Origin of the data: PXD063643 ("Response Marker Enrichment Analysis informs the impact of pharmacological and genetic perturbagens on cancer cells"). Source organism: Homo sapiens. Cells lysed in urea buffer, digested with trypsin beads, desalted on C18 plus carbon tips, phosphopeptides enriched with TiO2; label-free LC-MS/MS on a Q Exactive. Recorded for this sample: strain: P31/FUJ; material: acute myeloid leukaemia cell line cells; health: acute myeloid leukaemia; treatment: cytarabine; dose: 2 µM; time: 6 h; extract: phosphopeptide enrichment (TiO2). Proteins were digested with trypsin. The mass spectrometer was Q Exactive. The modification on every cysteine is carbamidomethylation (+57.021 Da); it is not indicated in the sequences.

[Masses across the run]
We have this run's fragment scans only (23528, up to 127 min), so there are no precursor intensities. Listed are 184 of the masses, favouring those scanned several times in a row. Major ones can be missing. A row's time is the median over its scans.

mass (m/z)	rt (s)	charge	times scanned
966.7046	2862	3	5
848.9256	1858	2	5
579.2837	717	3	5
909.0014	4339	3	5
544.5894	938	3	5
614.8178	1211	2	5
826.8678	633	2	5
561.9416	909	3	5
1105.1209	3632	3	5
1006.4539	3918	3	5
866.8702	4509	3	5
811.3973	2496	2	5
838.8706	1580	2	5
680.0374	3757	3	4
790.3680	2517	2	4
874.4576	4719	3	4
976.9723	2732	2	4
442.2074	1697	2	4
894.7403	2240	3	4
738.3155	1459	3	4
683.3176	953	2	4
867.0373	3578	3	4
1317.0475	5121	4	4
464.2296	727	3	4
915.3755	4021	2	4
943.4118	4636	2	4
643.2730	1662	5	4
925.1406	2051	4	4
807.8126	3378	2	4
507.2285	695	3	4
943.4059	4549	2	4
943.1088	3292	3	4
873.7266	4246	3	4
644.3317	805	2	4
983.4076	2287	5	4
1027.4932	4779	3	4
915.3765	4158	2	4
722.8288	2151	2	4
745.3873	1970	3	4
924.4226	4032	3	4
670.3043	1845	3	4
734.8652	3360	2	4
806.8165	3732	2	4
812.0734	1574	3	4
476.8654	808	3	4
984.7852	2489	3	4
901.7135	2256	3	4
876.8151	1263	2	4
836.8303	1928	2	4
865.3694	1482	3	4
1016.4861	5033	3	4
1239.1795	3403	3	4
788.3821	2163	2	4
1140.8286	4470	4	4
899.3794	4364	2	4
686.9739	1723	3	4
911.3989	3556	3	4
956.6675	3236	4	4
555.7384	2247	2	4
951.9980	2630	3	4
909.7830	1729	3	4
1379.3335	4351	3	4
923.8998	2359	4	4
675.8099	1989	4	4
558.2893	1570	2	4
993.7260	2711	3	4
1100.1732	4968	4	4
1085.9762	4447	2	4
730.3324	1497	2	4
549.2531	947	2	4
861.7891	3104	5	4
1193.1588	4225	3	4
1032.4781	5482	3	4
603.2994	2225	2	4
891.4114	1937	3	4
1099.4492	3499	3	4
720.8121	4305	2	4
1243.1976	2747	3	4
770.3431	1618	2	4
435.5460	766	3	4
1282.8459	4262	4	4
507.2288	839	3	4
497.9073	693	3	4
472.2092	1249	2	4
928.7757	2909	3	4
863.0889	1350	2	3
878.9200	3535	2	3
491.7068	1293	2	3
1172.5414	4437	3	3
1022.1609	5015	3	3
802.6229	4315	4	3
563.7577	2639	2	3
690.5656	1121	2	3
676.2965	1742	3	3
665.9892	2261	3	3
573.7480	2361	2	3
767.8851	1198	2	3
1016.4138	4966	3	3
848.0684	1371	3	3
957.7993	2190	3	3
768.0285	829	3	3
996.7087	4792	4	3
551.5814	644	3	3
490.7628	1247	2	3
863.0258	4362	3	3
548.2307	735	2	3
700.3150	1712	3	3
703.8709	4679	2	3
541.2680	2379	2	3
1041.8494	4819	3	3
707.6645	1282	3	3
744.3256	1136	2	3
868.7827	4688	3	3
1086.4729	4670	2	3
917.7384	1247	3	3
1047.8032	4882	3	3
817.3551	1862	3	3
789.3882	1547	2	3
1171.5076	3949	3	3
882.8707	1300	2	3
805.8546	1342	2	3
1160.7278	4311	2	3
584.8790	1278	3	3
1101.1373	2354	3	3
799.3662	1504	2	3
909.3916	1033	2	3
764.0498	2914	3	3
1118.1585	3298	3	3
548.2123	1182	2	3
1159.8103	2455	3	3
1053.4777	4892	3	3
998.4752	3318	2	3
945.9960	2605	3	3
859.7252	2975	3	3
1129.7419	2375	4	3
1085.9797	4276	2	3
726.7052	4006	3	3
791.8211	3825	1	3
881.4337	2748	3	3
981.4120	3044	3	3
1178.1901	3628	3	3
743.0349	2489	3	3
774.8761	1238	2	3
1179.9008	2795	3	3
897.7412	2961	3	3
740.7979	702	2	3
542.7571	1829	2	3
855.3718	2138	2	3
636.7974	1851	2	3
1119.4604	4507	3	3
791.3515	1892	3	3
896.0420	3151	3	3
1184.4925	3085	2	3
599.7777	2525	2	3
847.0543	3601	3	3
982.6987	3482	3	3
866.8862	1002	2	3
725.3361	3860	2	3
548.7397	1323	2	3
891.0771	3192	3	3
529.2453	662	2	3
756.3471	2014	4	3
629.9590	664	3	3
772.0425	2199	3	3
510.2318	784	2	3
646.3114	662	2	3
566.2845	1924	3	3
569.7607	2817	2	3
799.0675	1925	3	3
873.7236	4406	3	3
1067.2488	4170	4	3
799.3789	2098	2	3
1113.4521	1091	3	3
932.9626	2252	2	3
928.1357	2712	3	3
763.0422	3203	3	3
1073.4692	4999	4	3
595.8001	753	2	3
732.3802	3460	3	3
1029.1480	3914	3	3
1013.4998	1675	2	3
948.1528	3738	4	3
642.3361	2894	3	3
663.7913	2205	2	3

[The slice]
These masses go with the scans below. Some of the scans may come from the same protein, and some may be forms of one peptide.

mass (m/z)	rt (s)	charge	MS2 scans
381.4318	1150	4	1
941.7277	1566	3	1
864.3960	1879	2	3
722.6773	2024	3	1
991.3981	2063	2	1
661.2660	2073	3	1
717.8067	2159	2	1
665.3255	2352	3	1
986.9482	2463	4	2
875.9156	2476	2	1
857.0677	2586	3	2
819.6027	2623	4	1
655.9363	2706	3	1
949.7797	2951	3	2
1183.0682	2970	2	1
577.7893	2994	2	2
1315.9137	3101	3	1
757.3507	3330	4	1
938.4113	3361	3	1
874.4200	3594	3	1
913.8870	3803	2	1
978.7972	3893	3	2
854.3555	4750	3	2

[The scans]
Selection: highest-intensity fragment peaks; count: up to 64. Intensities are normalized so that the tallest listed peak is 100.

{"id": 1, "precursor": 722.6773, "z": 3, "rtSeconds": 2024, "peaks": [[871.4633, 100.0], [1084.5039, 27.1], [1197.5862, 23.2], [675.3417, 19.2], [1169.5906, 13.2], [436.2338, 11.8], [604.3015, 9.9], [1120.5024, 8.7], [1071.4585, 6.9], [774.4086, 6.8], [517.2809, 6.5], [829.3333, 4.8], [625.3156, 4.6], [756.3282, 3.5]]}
Assignment: S(ph)SRGQEEISGALPVASPASSR
Reliability: 45%
Could also be: SS(ph)RGQEEISGALPVASPASSR, probability 35%; SSRGQEEIS(ph)GALPVASPASSR, probability 10%
The doubt is over which residue is modified.
Source protein: Methionine synthase reductase (MTRR, Q9UBK8)
Ions assigned (first sequence):
604.3015	y6
675.3417	y7
774.4086	y8
871.4633	y9
436.2338	y9^2
756.3282	b7-98
1084.5039	b11-98
1197.5862	b12-98

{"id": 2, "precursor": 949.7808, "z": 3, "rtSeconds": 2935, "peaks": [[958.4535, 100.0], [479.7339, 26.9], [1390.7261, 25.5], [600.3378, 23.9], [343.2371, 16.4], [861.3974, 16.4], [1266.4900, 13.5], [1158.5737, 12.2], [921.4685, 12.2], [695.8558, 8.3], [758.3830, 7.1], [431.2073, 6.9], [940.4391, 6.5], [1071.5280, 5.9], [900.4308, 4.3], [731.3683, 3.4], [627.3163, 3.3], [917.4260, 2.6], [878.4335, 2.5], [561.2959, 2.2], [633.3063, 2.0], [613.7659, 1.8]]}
Assignment: LSYPPHSVS(ph)PTDINTSLPPMSSFHR
Reliability: 50%
Could also be: LS(ph)YPPHSVSPTDINTSLPPMSSFHR, probability 15%; LSYPPHS(ph)VSPTDINTSLPPMSSFHR, probability 15%
The doubt is over which residue is modified.
Source protein: Transcription factor 12 (TCF12, Q99081), if the peptide is right
Ions assigned (first sequence):
633.3063	y5
861.3974	y7
431.2073	y7^2
958.4535	y8
479.7339	y8^2
1071.5280	y9
1158.5737	y10
900.4308	y16^2
940.4391	y8-18

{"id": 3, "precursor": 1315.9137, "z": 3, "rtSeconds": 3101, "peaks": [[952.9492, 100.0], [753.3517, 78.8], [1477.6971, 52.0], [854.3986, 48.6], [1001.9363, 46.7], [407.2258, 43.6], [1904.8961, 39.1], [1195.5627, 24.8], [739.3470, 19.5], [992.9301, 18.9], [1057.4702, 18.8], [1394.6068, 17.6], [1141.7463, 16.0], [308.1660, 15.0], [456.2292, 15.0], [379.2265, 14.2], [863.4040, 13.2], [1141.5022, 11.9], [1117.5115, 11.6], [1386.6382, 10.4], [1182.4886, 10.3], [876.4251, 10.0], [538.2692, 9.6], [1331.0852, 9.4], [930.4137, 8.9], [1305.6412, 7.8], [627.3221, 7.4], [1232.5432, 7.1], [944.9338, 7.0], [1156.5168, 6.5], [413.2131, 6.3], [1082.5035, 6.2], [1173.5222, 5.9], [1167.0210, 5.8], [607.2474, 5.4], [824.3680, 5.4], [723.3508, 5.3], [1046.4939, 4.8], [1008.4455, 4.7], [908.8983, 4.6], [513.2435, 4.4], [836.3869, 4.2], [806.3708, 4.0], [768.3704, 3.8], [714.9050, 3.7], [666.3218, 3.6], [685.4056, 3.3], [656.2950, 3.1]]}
Assignment: QVPVMQGTGMQGASIQGGSQPGGFS(ph)PGQNQVTPQDHEK at M+1
Reliability: 60%
Could also be: none
Source protein: Cleavage stimulation factor subunit 2 (CSTF2, P33240), if the peptide is right
Ions assigned:
413.2131	y3
656.2950	y5
753.3517	y6
854.3986	y7
1195.5627	y10
1477.6971	y13
739.3470	y13^2
1001.9363	y18^2
1394.6068	y27^2
836.3869	y7-18
1904.8961	y18-98
952.9492	y18-98^2
992.9301	y18-18^2
1117.5115	y22-98^2
407.2258	b4-17
538.2692	b5-17
666.3218	b6-17
723.3508	b7-17
456.2292	internal-PVMQ
513.2435	internal-PVMQG
607.2474	internal-PQDHE

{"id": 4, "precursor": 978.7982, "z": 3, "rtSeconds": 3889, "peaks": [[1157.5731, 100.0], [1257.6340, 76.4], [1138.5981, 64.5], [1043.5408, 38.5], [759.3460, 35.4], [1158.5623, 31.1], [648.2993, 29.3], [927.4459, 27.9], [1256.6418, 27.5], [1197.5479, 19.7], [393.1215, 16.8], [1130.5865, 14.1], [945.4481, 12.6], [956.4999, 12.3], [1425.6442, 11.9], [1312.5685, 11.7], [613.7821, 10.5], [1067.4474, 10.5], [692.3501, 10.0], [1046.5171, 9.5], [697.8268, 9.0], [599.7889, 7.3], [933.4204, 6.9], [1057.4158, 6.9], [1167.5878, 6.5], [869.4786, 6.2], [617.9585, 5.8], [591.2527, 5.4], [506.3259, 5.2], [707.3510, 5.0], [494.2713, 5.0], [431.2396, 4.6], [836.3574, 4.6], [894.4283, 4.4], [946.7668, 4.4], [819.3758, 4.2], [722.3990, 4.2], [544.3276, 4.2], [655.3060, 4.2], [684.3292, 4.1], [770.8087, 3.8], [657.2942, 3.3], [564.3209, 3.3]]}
Assignment: S(ph)VPNT(ph)PLRPNQQSVVNSSFSELFVK
Reliability: 85%
Could also be: none
Source protein: Thyroid receptor-interacting protein 11 (TRIP11, Q15643)
Ions assigned:
506.3259	y4
722.3990	y6
869.4786	y7
956.4999	y8
1043.5408	y9
1157.5731	y10
1256.6418	y11
1138.5981	y20^2
927.4459	b8-98
697.8268	b12-98^2
759.3460	internal-PNT(ph)PLR

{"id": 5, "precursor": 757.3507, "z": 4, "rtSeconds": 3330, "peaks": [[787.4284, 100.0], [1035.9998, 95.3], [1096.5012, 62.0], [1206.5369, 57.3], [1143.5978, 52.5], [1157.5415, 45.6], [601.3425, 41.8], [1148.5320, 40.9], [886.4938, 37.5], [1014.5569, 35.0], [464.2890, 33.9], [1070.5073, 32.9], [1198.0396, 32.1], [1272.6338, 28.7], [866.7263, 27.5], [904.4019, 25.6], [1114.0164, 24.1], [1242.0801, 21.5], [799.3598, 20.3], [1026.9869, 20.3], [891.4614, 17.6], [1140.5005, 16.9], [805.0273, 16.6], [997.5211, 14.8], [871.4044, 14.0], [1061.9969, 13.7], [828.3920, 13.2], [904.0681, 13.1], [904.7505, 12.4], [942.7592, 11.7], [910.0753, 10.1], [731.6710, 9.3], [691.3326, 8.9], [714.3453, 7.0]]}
Assignment: SLVESVSSS(ph)PNKESNEEEQVWHFLGK
Reliability: 90%
Could also be: SLVESVSSSPNKES(ph)NEEEQVWHFLGK, probability 5%
The doubt is over which residue is modified.
Source protein: Inorganic pyrophosphatase 2, mitochondrial (PPA2, Q9H2U2)
Ions assigned (first sequence):
464.2890	y4
601.3425	y5
787.4284	y6
886.4938	y7
1014.5569	y8
1143.5978	y9
1272.6338	y10
1035.9998	y17^2
1206.5369	y20^2
866.7263	y22^3
942.7592	y24^3
904.0681	b23^3
997.5211	y8-17
1026.9869	y17-18^2
1070.5073	y18-98^2
1114.0164	y19-98^2
1157.5415	y20-98^2
904.4019	b23^3 iso1

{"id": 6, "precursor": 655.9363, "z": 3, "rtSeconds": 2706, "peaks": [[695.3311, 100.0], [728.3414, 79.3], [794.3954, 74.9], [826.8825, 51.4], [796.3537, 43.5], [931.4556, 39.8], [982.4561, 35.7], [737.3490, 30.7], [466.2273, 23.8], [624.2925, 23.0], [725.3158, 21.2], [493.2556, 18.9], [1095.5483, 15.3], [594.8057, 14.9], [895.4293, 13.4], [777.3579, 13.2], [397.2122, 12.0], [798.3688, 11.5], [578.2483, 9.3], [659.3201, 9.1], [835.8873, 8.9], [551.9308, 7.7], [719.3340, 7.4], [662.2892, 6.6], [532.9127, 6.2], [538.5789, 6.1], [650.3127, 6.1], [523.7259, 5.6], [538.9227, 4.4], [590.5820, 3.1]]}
Assignment: VGS(ph)ASS(ph)EGSIHVAMGNFR
Reliability: 45%
Could also be: VGS(ph)AS(ph)SEGSIHVAMGNFR, probability 40%
The doubt is over which residue is modified.
Source protein: RAS protein activator like-3 (RASAL3, Q86YV0)
Ions assigned (first sequence):
493.2556	y4
624.2925	y5
695.3311	y6
794.3954	y7
931.4556	y8
466.2273	y8^2
594.8057	y11^2
659.3201	y12^2
777.3579	y7-17
650.3127	y12-18^2
737.3490	y14-98^2
Looks chimeric with: DVLSVAFSSDNR, 2+, precursor 655.32. Ions: y5 578.2483, y6 725.3158, y7 796.3537, y8 895.4293, y9 982.4561, y10 1095.5483

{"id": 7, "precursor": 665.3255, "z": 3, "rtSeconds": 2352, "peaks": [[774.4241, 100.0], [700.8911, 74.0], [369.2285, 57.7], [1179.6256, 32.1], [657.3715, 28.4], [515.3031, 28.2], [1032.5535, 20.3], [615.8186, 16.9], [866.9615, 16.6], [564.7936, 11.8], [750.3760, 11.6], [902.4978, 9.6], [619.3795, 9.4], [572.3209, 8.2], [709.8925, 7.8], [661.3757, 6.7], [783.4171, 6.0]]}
Assignment: YGQFSGLNPGGRPIT(ph)PPR
Reliability: 90%
Could also be: none
Source protein: Serine/threonine-protein phosphatase PP1-alpha catalytic subunit (PPP1CA, P62136)
Ions assigned:
369.2285	y3
515.3031	y10-98^2
572.3209	y11-98^2
657.3715	y13-98^2
700.8911	y14-98^2
774.4241	y15-98^2
866.9615	y17-98^2

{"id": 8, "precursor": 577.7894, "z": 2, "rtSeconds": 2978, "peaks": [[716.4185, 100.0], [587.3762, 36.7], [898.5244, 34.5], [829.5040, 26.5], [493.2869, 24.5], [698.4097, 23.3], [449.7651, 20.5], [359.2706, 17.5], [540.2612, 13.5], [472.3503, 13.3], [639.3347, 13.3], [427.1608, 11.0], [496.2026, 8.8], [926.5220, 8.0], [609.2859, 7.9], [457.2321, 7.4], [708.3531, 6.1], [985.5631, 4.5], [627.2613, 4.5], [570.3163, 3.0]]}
Assignment: ASS(ph)LEDLVLK
Reliability: 95%
Could also be: none
Source protein: Superkiller complex protein 2 (SKIC2, Q15477)
Ions assigned:
472.3503	y4
587.3762	y5
716.4185	y6
829.5040	y7
698.4097	y6-18
898.5244	y8-98
449.7651	y8-98^2
985.5631	y9-98
493.2869	y9-98^2
457.2321	internal-EDLV

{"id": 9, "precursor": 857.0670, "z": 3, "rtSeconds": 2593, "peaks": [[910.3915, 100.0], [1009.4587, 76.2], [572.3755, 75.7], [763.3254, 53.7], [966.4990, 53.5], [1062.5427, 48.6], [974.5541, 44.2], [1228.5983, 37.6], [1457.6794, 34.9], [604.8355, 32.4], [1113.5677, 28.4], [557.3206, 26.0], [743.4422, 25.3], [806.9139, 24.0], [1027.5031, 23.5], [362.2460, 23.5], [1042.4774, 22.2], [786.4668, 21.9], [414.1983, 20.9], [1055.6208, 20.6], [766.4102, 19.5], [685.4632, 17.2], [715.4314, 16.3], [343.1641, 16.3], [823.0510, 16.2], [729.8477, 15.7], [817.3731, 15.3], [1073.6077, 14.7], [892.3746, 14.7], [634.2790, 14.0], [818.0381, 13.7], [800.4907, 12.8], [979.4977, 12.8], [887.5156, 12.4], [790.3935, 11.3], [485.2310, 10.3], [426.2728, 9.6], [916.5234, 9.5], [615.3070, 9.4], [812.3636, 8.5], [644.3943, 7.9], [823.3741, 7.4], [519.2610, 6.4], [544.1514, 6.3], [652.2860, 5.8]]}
Assignment: S(ph)SSSSSQPEHSAMLVSTAASPSLIK
Reliability: 25%
Could also be: SSSSSSQPEHS(ph)AMLVSTAASPSLIK, probability 15%; SSSSSS(ph)QPEHSAMLVSTAASPSLIK, probability 15%; SSSS(ph)SSQPEHSAMLVSTAASPSLIK, probability 10%
The doubt is over which residue is modified.
Source protein: Lamina-associated polypeptide 2, isoform alpha (TMPO, P42166), if the peptide is right
Ions assigned (first sequence):
644.3943	y6
715.4314	y7
786.4668	y8
887.5156	y9
974.5541	y10
1073.6077	y11
1062.5427	y21-17^2

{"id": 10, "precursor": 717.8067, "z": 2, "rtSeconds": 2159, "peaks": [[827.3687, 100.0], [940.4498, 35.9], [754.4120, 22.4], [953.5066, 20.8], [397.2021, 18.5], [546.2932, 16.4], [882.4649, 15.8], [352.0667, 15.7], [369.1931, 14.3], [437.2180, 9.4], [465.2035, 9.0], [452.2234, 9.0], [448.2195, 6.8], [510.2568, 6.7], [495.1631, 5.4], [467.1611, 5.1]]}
Assignment: NS(ph)NVIPYDYNR
Reliability: 90%
Could also be: none
Source protein: Receptor-type tyrosine-protein phosphatase C (PTPRC, P08575)
Ions assigned:
452.2234	y3
827.3687	y6
940.4498	y7
495.1631	b4

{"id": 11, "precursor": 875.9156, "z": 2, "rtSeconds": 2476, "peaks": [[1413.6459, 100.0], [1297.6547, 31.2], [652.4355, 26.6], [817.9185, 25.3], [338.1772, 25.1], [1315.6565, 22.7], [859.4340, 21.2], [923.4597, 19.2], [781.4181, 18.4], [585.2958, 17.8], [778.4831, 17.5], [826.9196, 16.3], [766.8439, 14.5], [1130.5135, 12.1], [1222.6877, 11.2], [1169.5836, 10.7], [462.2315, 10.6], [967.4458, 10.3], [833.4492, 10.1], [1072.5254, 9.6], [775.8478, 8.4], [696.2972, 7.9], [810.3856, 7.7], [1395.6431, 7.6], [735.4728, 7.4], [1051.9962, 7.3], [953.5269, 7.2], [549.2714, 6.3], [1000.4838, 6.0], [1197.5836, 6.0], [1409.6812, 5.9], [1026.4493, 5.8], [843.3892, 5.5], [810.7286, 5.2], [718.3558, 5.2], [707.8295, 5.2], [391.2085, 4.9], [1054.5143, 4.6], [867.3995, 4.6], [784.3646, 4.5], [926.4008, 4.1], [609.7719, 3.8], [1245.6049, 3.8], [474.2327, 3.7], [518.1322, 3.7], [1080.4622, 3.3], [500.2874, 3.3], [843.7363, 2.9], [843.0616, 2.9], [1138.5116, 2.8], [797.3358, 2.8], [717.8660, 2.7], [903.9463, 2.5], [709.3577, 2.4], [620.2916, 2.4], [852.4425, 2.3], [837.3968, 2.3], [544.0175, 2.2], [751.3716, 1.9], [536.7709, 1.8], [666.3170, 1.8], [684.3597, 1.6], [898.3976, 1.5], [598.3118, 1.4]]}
Assignment: SLHPWYGITPTSS(ph)PK
Reliability: 70%
Could also be: SLHPWYGITPTS(ph)SPK, probability 20%; SLHPWYGITPT(ph)SSPK, probability 5%
The doubt is over which residue is modified.
Source protein: MICAL-like protein 1 (MICALL1, Q8N3F8)
Ions assigned (first sequence):
696.2972	y6
797.3358	y7
967.4458	y9
1130.5135	y10
1413.6459	y12
775.8478	y13^2
338.1772	b3
784.3646	b6
598.3118	y6-98
1315.6565	y12-98
1395.6431	y12-18
766.8439	y13-18^2
1409.6812	b13-98
826.9196	precursor-98^2
867.3995	precursor-17^2
718.3558	internal-PWYGIT

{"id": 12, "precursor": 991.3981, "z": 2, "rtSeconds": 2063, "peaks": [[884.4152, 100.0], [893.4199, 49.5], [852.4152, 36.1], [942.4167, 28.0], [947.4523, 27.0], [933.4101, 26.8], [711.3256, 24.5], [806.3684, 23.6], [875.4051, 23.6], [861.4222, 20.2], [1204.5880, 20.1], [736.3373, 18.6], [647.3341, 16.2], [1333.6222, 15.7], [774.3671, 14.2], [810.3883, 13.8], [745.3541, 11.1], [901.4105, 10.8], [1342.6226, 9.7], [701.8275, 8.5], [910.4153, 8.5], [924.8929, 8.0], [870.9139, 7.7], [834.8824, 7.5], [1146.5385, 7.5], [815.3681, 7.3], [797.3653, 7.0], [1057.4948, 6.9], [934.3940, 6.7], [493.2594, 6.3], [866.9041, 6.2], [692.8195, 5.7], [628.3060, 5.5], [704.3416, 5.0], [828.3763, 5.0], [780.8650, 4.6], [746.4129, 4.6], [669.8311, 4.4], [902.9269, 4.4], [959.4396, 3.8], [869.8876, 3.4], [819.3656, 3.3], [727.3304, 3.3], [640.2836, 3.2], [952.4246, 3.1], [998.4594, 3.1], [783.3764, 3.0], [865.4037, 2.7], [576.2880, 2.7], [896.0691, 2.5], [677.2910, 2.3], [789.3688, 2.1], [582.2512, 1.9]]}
Assignment: VGS(ph)ASS(ph)EGSIHVAM(ox)GNFR
Reliability: 90%
Could also be: VGS(ph)AS(ph)SEGSIHVAM(ox)GNFR, probability 5%
The doubt is over which residue is modified.
Source protein: RAS protein activator like-3 (RASAL3, Q86YV0)
Ions assigned (first sequence):
493.2594	y4
640.2836	y5
711.3256	y6
810.3883	y7
947.4523	y8
1204.5880	y11
1333.6222	y12
576.2880	y5-64
701.8275	y13-98^2
745.3541	y14-98^2
780.8650	y15-98^2
942.4167	precursor-98^2

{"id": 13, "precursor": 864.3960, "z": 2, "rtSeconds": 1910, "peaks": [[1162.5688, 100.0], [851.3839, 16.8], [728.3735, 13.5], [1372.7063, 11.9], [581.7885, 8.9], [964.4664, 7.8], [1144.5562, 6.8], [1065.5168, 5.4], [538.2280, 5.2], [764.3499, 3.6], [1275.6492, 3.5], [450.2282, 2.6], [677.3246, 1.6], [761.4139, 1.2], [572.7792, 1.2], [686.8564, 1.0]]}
Assignment: SST(ph)PLPTISSSAENTR
Reliability: 85%
Could also be: S(ph)STPLPTISSSAENTR, probability 5%; SS(ph)TPLPTISSSAENTR, probability 5%
The doubt is over which residue is modified.
Source protein: Lamina-associated polypeptide 2, isoform alpha (TMPO, P42166)
Ions assigned (first sequence):
677.3246	y6
764.3499	y7
851.3839	y8
964.4664	y9
1065.5168	y10
1162.5688	y11
581.7885	y11^2
1275.6492	y12
1372.7063	y13
686.8564	y13^2
1144.5562	y11-18
572.7792	y11-18^2
728.3735	y14-98^2

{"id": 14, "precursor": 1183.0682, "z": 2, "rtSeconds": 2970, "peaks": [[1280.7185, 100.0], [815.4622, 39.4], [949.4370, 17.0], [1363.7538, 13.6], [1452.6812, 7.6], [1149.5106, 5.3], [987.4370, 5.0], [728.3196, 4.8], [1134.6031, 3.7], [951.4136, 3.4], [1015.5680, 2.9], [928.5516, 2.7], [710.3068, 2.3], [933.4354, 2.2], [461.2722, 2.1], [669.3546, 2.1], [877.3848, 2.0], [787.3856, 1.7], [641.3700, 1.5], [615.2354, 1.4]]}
Assignment: GDGGSTTGLSAT(ph)PPASLPGSLTNVK
Reliability: 60%
Could also be: GDGGS(ph)TTGLSATPPASLPGSLTNVK, probability 10%; GDGGST(ph)TGLSATPPASLPGSLTNVK, probability 5%; GDGGSTT(ph)GLSATPPASLPGSLTNVK, probability 5%
The doubt is over which residue is modified.
Source protein: Serine/threonine-protein kinase B-raf (BRAF, P15056)
Ions assigned (first sequence):
461.2722	y4
815.4622	y8
928.5516	y9
1015.5680	y10
1280.7185	y13
1363.7538	y14-98
615.2354	b8-18
728.3196	b9-18
987.4370	b12-98
1452.6812	b17-98

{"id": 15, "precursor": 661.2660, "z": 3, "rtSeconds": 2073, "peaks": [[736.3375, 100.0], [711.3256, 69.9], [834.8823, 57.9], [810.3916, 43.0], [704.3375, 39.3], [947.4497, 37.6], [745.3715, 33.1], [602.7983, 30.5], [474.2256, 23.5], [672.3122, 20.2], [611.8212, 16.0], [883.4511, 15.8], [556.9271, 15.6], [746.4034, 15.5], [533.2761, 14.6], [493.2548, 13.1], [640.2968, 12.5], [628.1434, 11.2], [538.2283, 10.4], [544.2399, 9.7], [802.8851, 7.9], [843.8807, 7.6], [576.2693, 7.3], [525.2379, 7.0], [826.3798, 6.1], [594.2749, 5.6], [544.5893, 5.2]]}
Assignment: VGS(ph)AS(ph)SEGSIHVAM(ox)GNFR
Reliability: 30%
Could also be: VGS(ph)ASS(ph)EGSIHVAM(ox)GNFR, probability 30%; VGSAS(ph)S(ph)EGSIHVAM(ox)GNFR, probability 25%
The doubt is over which residue is modified.
Source protein: RAS protein activator like-3 (RASAL3, Q86YV0)
Ions assigned (first sequence):
493.2548	y4
640.2968	y5
711.3256	y6
810.3916	y7
947.4497	y8
474.2256	y8^2
602.7983	y11^2
883.4511	y8-64

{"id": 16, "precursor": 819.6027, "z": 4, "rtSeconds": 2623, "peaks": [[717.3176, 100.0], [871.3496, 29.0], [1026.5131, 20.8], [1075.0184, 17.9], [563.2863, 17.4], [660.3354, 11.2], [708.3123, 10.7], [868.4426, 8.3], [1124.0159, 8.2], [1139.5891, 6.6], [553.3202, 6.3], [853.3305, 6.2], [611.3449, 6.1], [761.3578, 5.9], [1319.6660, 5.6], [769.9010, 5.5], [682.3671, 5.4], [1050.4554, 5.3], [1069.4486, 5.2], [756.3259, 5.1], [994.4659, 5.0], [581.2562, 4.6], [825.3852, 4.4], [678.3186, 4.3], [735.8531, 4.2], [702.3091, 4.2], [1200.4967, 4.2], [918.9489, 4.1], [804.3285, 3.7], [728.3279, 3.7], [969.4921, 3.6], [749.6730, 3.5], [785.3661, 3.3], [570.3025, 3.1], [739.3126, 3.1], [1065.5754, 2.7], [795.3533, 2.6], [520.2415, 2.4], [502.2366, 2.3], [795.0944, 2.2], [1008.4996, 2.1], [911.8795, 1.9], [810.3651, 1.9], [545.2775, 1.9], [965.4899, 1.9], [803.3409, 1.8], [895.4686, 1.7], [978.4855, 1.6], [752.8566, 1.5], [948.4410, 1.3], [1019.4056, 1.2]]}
Assignment: AVQQHQHGYDS(ph)DEEVDSELGTWEHQLR at M+2
Reliability: 65%
Could also be: AVQQHQHGY(ph)DSDEEVDSELGTWEHQLR at M+2, probability 20%
The doubt is over which residue is modified.
Source protein: SURP and G-patch domain-containing protein 1 (SUGP1, Q8IWZ8)
Ions assigned (first sequence):
553.3202	y4
682.3671	y5
868.4426	y6
969.4921	y7
1026.5131	y8
1139.5891	y9
570.3025	y9^2
735.8531	y12^2
1008.4996	y8-18
739.3126	b13-98^2

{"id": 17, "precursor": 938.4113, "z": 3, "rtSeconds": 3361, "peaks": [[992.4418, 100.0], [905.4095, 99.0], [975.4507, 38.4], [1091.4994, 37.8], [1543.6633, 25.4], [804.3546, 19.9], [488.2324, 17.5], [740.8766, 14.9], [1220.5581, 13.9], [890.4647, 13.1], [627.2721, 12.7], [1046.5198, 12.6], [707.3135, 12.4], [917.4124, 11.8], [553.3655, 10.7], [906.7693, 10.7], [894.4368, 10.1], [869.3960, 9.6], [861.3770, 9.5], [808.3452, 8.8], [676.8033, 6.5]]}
Assignment: TQT(ph)PQLHFLDTDDEVSPTSWGDSR at M+1
Reliability: 60%
Could also be: T(ph)QTPQLHFLDTDDEVSPTSWGDSR at M+1, probability 20%; TQTPQLHFLDT(ph)DDEVSPTSWGDSR at M+1, probability 10%
The doubt is over which residue is modified.
Source protein: Telomerase-binding protein EST1A (SMG6, Q86US8)
Ions assigned (first sequence):
707.3135	y6
808.3452	y7
905.4095	y8
992.4418	y9
1091.4994	y10
1220.5581	y11

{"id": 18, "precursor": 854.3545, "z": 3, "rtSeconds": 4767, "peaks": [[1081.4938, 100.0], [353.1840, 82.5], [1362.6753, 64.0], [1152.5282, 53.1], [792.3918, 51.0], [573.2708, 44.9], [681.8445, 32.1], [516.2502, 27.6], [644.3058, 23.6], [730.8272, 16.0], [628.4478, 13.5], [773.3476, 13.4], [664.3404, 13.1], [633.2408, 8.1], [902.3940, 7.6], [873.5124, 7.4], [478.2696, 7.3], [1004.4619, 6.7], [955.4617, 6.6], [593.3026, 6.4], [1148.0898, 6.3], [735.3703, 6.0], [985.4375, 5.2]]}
Assignment: (ac)-S(ph)LQYGAEETPLAGS(ph)YGAADSFPK
Reliability: 99%
Could also be: none
Source protein: Ras-related GTP-binding protein C (RRAGC, Q9HB90)
Ions assigned:
478.2696	y4
593.3026	y5
664.3404	y6
735.3703	y7
792.3918	y8
955.4617	y9
730.8272	y14^2
1081.4938	y11-98
1152.5282	y12-98
1362.6753	y14-98
681.8445	y14-98^2
353.1840	b3-98
516.2502	b4-98
573.2708	b5-98
644.3058	b6-98
773.3476	b7-98
902.3940	b8-98

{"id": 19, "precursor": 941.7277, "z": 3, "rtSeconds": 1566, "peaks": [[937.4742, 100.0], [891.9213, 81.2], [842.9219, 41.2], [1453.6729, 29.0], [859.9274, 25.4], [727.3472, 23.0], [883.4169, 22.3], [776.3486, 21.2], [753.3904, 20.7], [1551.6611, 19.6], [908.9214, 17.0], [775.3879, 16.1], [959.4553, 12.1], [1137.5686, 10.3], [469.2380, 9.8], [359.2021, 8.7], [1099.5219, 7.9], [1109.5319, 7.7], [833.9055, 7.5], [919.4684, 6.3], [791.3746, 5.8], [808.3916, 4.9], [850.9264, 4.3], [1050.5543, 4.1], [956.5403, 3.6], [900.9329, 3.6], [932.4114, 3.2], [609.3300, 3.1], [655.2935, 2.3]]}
Assignment: GECSGPATVNNSS(ph)DTESIPSPHTEAAK
Reliability: 15%
Could also be: GECSGPATVNNS(ph)SDTESIPSPHTEAAK, probability 15%; GECS(ph)GPATVNNSSDTESIPSPHTEAAK, probability 10%; GECSGPATVNNSSDT(ph)ESIPSPHTEAAK, probability 10%
The doubt is over which residue is modified.
Source protein: Nuclear receptor corepressor 2 (NCOR2, Q9Y618), if the peptide is right
Ions assigned (first sequence):
753.3904	y7
937.4742	y9
469.2380	y9^2
1050.5543	y10
1137.5686	y11
919.4684	y9-18

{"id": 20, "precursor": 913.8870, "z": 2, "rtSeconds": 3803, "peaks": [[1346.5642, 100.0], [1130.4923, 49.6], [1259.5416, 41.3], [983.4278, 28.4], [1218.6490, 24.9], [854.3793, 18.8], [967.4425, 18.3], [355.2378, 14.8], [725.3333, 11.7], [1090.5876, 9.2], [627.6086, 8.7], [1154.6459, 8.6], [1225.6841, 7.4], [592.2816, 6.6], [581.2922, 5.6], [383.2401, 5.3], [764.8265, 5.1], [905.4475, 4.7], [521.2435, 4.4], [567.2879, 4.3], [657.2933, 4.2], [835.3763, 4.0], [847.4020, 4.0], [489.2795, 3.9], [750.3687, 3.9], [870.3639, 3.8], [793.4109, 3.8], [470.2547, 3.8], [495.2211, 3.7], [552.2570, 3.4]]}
Assignment: SLS(ph)LSEFEEGSYGWR
Reliability: 55%
Could also be: S(ph)LSLSEFEEGSYGWR, probability 40%
The doubt is over which residue is modified.
Source protein: Solute carrier organic anion transporter family member 4C1 (SLCO4C1, Q6ZQN7)
Ions assigned (first sequence):
581.2922	y4
725.3333	y6
854.3793	y7
983.4278	y8
1130.4923	y9
1259.5416	y10
1346.5642	y11
870.3639	y14^2
764.8265	y13-98^2
470.2547	b5-98

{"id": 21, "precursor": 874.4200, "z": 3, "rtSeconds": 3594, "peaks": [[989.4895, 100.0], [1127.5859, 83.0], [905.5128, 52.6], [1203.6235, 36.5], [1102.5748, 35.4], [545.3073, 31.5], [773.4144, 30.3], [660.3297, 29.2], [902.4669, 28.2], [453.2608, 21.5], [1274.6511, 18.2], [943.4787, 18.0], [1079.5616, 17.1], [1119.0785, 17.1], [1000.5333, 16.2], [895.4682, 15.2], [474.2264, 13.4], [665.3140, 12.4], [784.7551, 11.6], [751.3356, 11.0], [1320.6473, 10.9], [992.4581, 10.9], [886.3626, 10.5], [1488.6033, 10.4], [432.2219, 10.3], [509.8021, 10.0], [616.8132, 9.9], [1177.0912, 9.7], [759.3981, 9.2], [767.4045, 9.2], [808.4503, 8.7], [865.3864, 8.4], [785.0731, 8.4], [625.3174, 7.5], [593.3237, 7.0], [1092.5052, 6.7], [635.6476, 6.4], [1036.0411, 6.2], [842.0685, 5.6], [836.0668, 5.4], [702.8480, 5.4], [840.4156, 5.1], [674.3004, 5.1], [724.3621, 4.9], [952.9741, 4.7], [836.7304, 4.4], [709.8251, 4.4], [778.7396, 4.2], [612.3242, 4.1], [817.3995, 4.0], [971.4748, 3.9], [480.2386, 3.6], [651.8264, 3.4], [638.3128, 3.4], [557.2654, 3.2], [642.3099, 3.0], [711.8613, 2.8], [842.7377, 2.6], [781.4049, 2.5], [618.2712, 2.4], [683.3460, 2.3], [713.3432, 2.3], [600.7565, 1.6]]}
Assignment: DGPPSALGS(ph)RESLATLSELDLGAER
Reliability: 50%
Could also be: DGPPSALGSRES(ph)LATLSELDLGAER, probability 40%
The doubt is over which residue is modified.
Source protein: RAS protein activator like-3 (RASAL3, Q86YV0)
Ions assigned (first sequence):
432.2219	y4
545.3073	y5
660.3297	y6
773.4144	y7
902.4669	y8
989.4895	y9
1102.5748	y10
1203.6235	y11
1274.6511	y12
992.4581	y18^2
638.3128	b7
674.3004	b13^2
709.8251	b14^2
971.4748	y9-18
943.4787	y18-98^2
1127.5859	y22-98^2
625.3174	b13-98^2
1320.6473	b14-98
751.3356	b15-18^2

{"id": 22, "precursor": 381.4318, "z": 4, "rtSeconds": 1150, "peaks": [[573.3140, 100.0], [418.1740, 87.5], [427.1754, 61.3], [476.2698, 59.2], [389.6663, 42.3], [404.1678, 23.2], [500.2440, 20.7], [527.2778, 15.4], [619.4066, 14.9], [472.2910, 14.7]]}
Assignment: HRHS(ph)PTGPPGFPR
Reliability: 85%
Could also be: none
Source protein: RNA-binding protein 10 (RBM10, P98175)
Ions assigned:
476.2698	y4
573.3140	y5
427.1754	b7^2
500.2440	b4-98
389.6663	b6-18^2
418.1740	b7-18^2

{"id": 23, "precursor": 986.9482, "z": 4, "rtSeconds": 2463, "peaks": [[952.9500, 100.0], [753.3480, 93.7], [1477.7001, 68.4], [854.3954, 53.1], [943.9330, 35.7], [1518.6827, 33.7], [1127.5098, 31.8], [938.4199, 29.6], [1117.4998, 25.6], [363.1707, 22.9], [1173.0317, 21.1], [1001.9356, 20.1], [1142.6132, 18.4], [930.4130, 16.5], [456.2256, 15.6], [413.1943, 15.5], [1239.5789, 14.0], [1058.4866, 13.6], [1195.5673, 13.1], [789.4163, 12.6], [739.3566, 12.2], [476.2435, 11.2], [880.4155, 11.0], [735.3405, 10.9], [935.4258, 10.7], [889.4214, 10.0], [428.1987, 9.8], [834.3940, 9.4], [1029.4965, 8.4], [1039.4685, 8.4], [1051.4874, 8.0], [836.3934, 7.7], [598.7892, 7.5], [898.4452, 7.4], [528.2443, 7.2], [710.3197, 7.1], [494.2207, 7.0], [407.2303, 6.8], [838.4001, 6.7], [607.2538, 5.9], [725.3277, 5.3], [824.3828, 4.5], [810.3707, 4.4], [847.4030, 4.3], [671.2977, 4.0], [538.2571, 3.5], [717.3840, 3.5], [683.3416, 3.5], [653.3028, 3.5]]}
Assignment: QVPVMQGTGMQGASIQGGSQPGGFS(ph)PGQNQVTPQDHEK
Reliability: 90%
Could also be: none
Source protein: Cleavage stimulation factor subunit 2 (CSTF2, P33240)
Ions assigned:
528.2443	y4
753.3480	y6
854.3954	y7
1195.5673	y10
1477.7001	y13
739.3566	y13^2
1001.9356	y18^2
683.3416	b6
898.4452	b9
1029.4965	b10
735.3405	y6-18
836.3934	y7-18
653.3028	y11-18^2
847.4030	y15-98^2
952.9500	y18-98^2
1117.4998	y22-98^2
407.2303	b4-17
824.3828	b8-17
456.2256	internal-PVMQ

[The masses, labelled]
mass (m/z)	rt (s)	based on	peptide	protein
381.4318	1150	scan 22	HRHS(ph)PTGPPGFPR	RBM10
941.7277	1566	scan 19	GECSGPATVNNSS(ph)DTESIPSPHTEAAK (only a guess)	NCOR2, if the peptide is right
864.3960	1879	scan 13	SST(ph)PLPTISSSAENTR (site uncertain)	TMPO
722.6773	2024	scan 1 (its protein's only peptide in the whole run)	S(ph)SRGQEEISGALPVASPASSR (site uncertain)	MTRR (rests on one peptide)
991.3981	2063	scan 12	VGS(ph)ASS(ph)EGSIHVAM(ox)GNFR (site uncertain)	RASAL3
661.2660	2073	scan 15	VGS(ph)AS(ph)SEGSIHVAM(ox)GNFR (site uncertain)	RASAL3
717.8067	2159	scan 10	NS(ph)NVIPYDYNR	PTPRC
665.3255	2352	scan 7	YGQFSGLNPGGRPIT(ph)PPR	PPP1CA
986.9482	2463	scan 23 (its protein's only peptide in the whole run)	QVPVMQGTGMQGASIQGGSQPGGFS(ph)PGQNQVTPQDHEK	CSTF2 (rests on one peptide)
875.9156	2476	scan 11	SLHPWYGITPTSS(ph)PK (site uncertain)	MICALL1
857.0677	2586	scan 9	S(ph)SSSSSQPEHSAMLVSTAASPSLIK (only a guess)	TMPO, if the peptide is right
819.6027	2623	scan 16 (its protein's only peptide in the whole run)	AVQQHQHGYDS(ph)DEEVDSELGTWEHQLR at M+2 (site uncertain)	SUGP1 (rests on one peptide)
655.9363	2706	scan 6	VGS(ph)ASS(ph)EGSIHVAMGNFR (site uncertain)	RASAL3
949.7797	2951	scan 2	LSYPPHSVS(ph)PTDINTSLPPMSSFHR (uncertain)	TCF12, if the peptide is right
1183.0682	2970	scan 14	GDGGSTTGLSAT(ph)PPASLPGSLTNVK (site uncertain)	BRAF
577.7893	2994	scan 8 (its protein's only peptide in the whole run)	ASS(ph)LEDLVLK	SKIC2 (rests on one peptide)
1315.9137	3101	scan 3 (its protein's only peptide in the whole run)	QVPVMQGTGMQGASIQGGSQPGGFS(ph)PGQNQVTPQDHEK at M+1 (uncertain)	CSTF2, if the peptide is right (rests on one peptide)
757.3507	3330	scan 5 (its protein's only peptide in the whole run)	SLVESVSSS(ph)PNKESNEEEQVWHFLGK (site uncertain)	PPA2 (rests on one peptide)
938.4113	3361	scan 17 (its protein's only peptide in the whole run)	TQT(ph)PQLHFLDTDDEVSPTSWGDSR at M+1 (site uncertain)	SMG6 (rests on one peptide)
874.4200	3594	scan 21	DGPPSALGS(ph)RESLATLSELDLGAER (site uncertain)	RASAL3
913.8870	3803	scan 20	SLS(ph)LSEFEEGSYGWR (site uncertain)	SLCO4C1
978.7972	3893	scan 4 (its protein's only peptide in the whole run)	S(ph)VPNT(ph)PLRPNQQSVVNSSFSELFVK	TRIP11 (rests on one peptide)
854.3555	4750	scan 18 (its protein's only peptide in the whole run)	(ac)-S(ph)LQYGAEETPLAGS(ph)YGAADSFPK	RRAGC (rests on one peptide)

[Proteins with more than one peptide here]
- Scans 6, 12, 15 and 21: 2 peptides of RAS protein activator like-3 (RASAL3, Q86YV0). These scans cover residues 162-179 and 220-244 of its 1011 residues.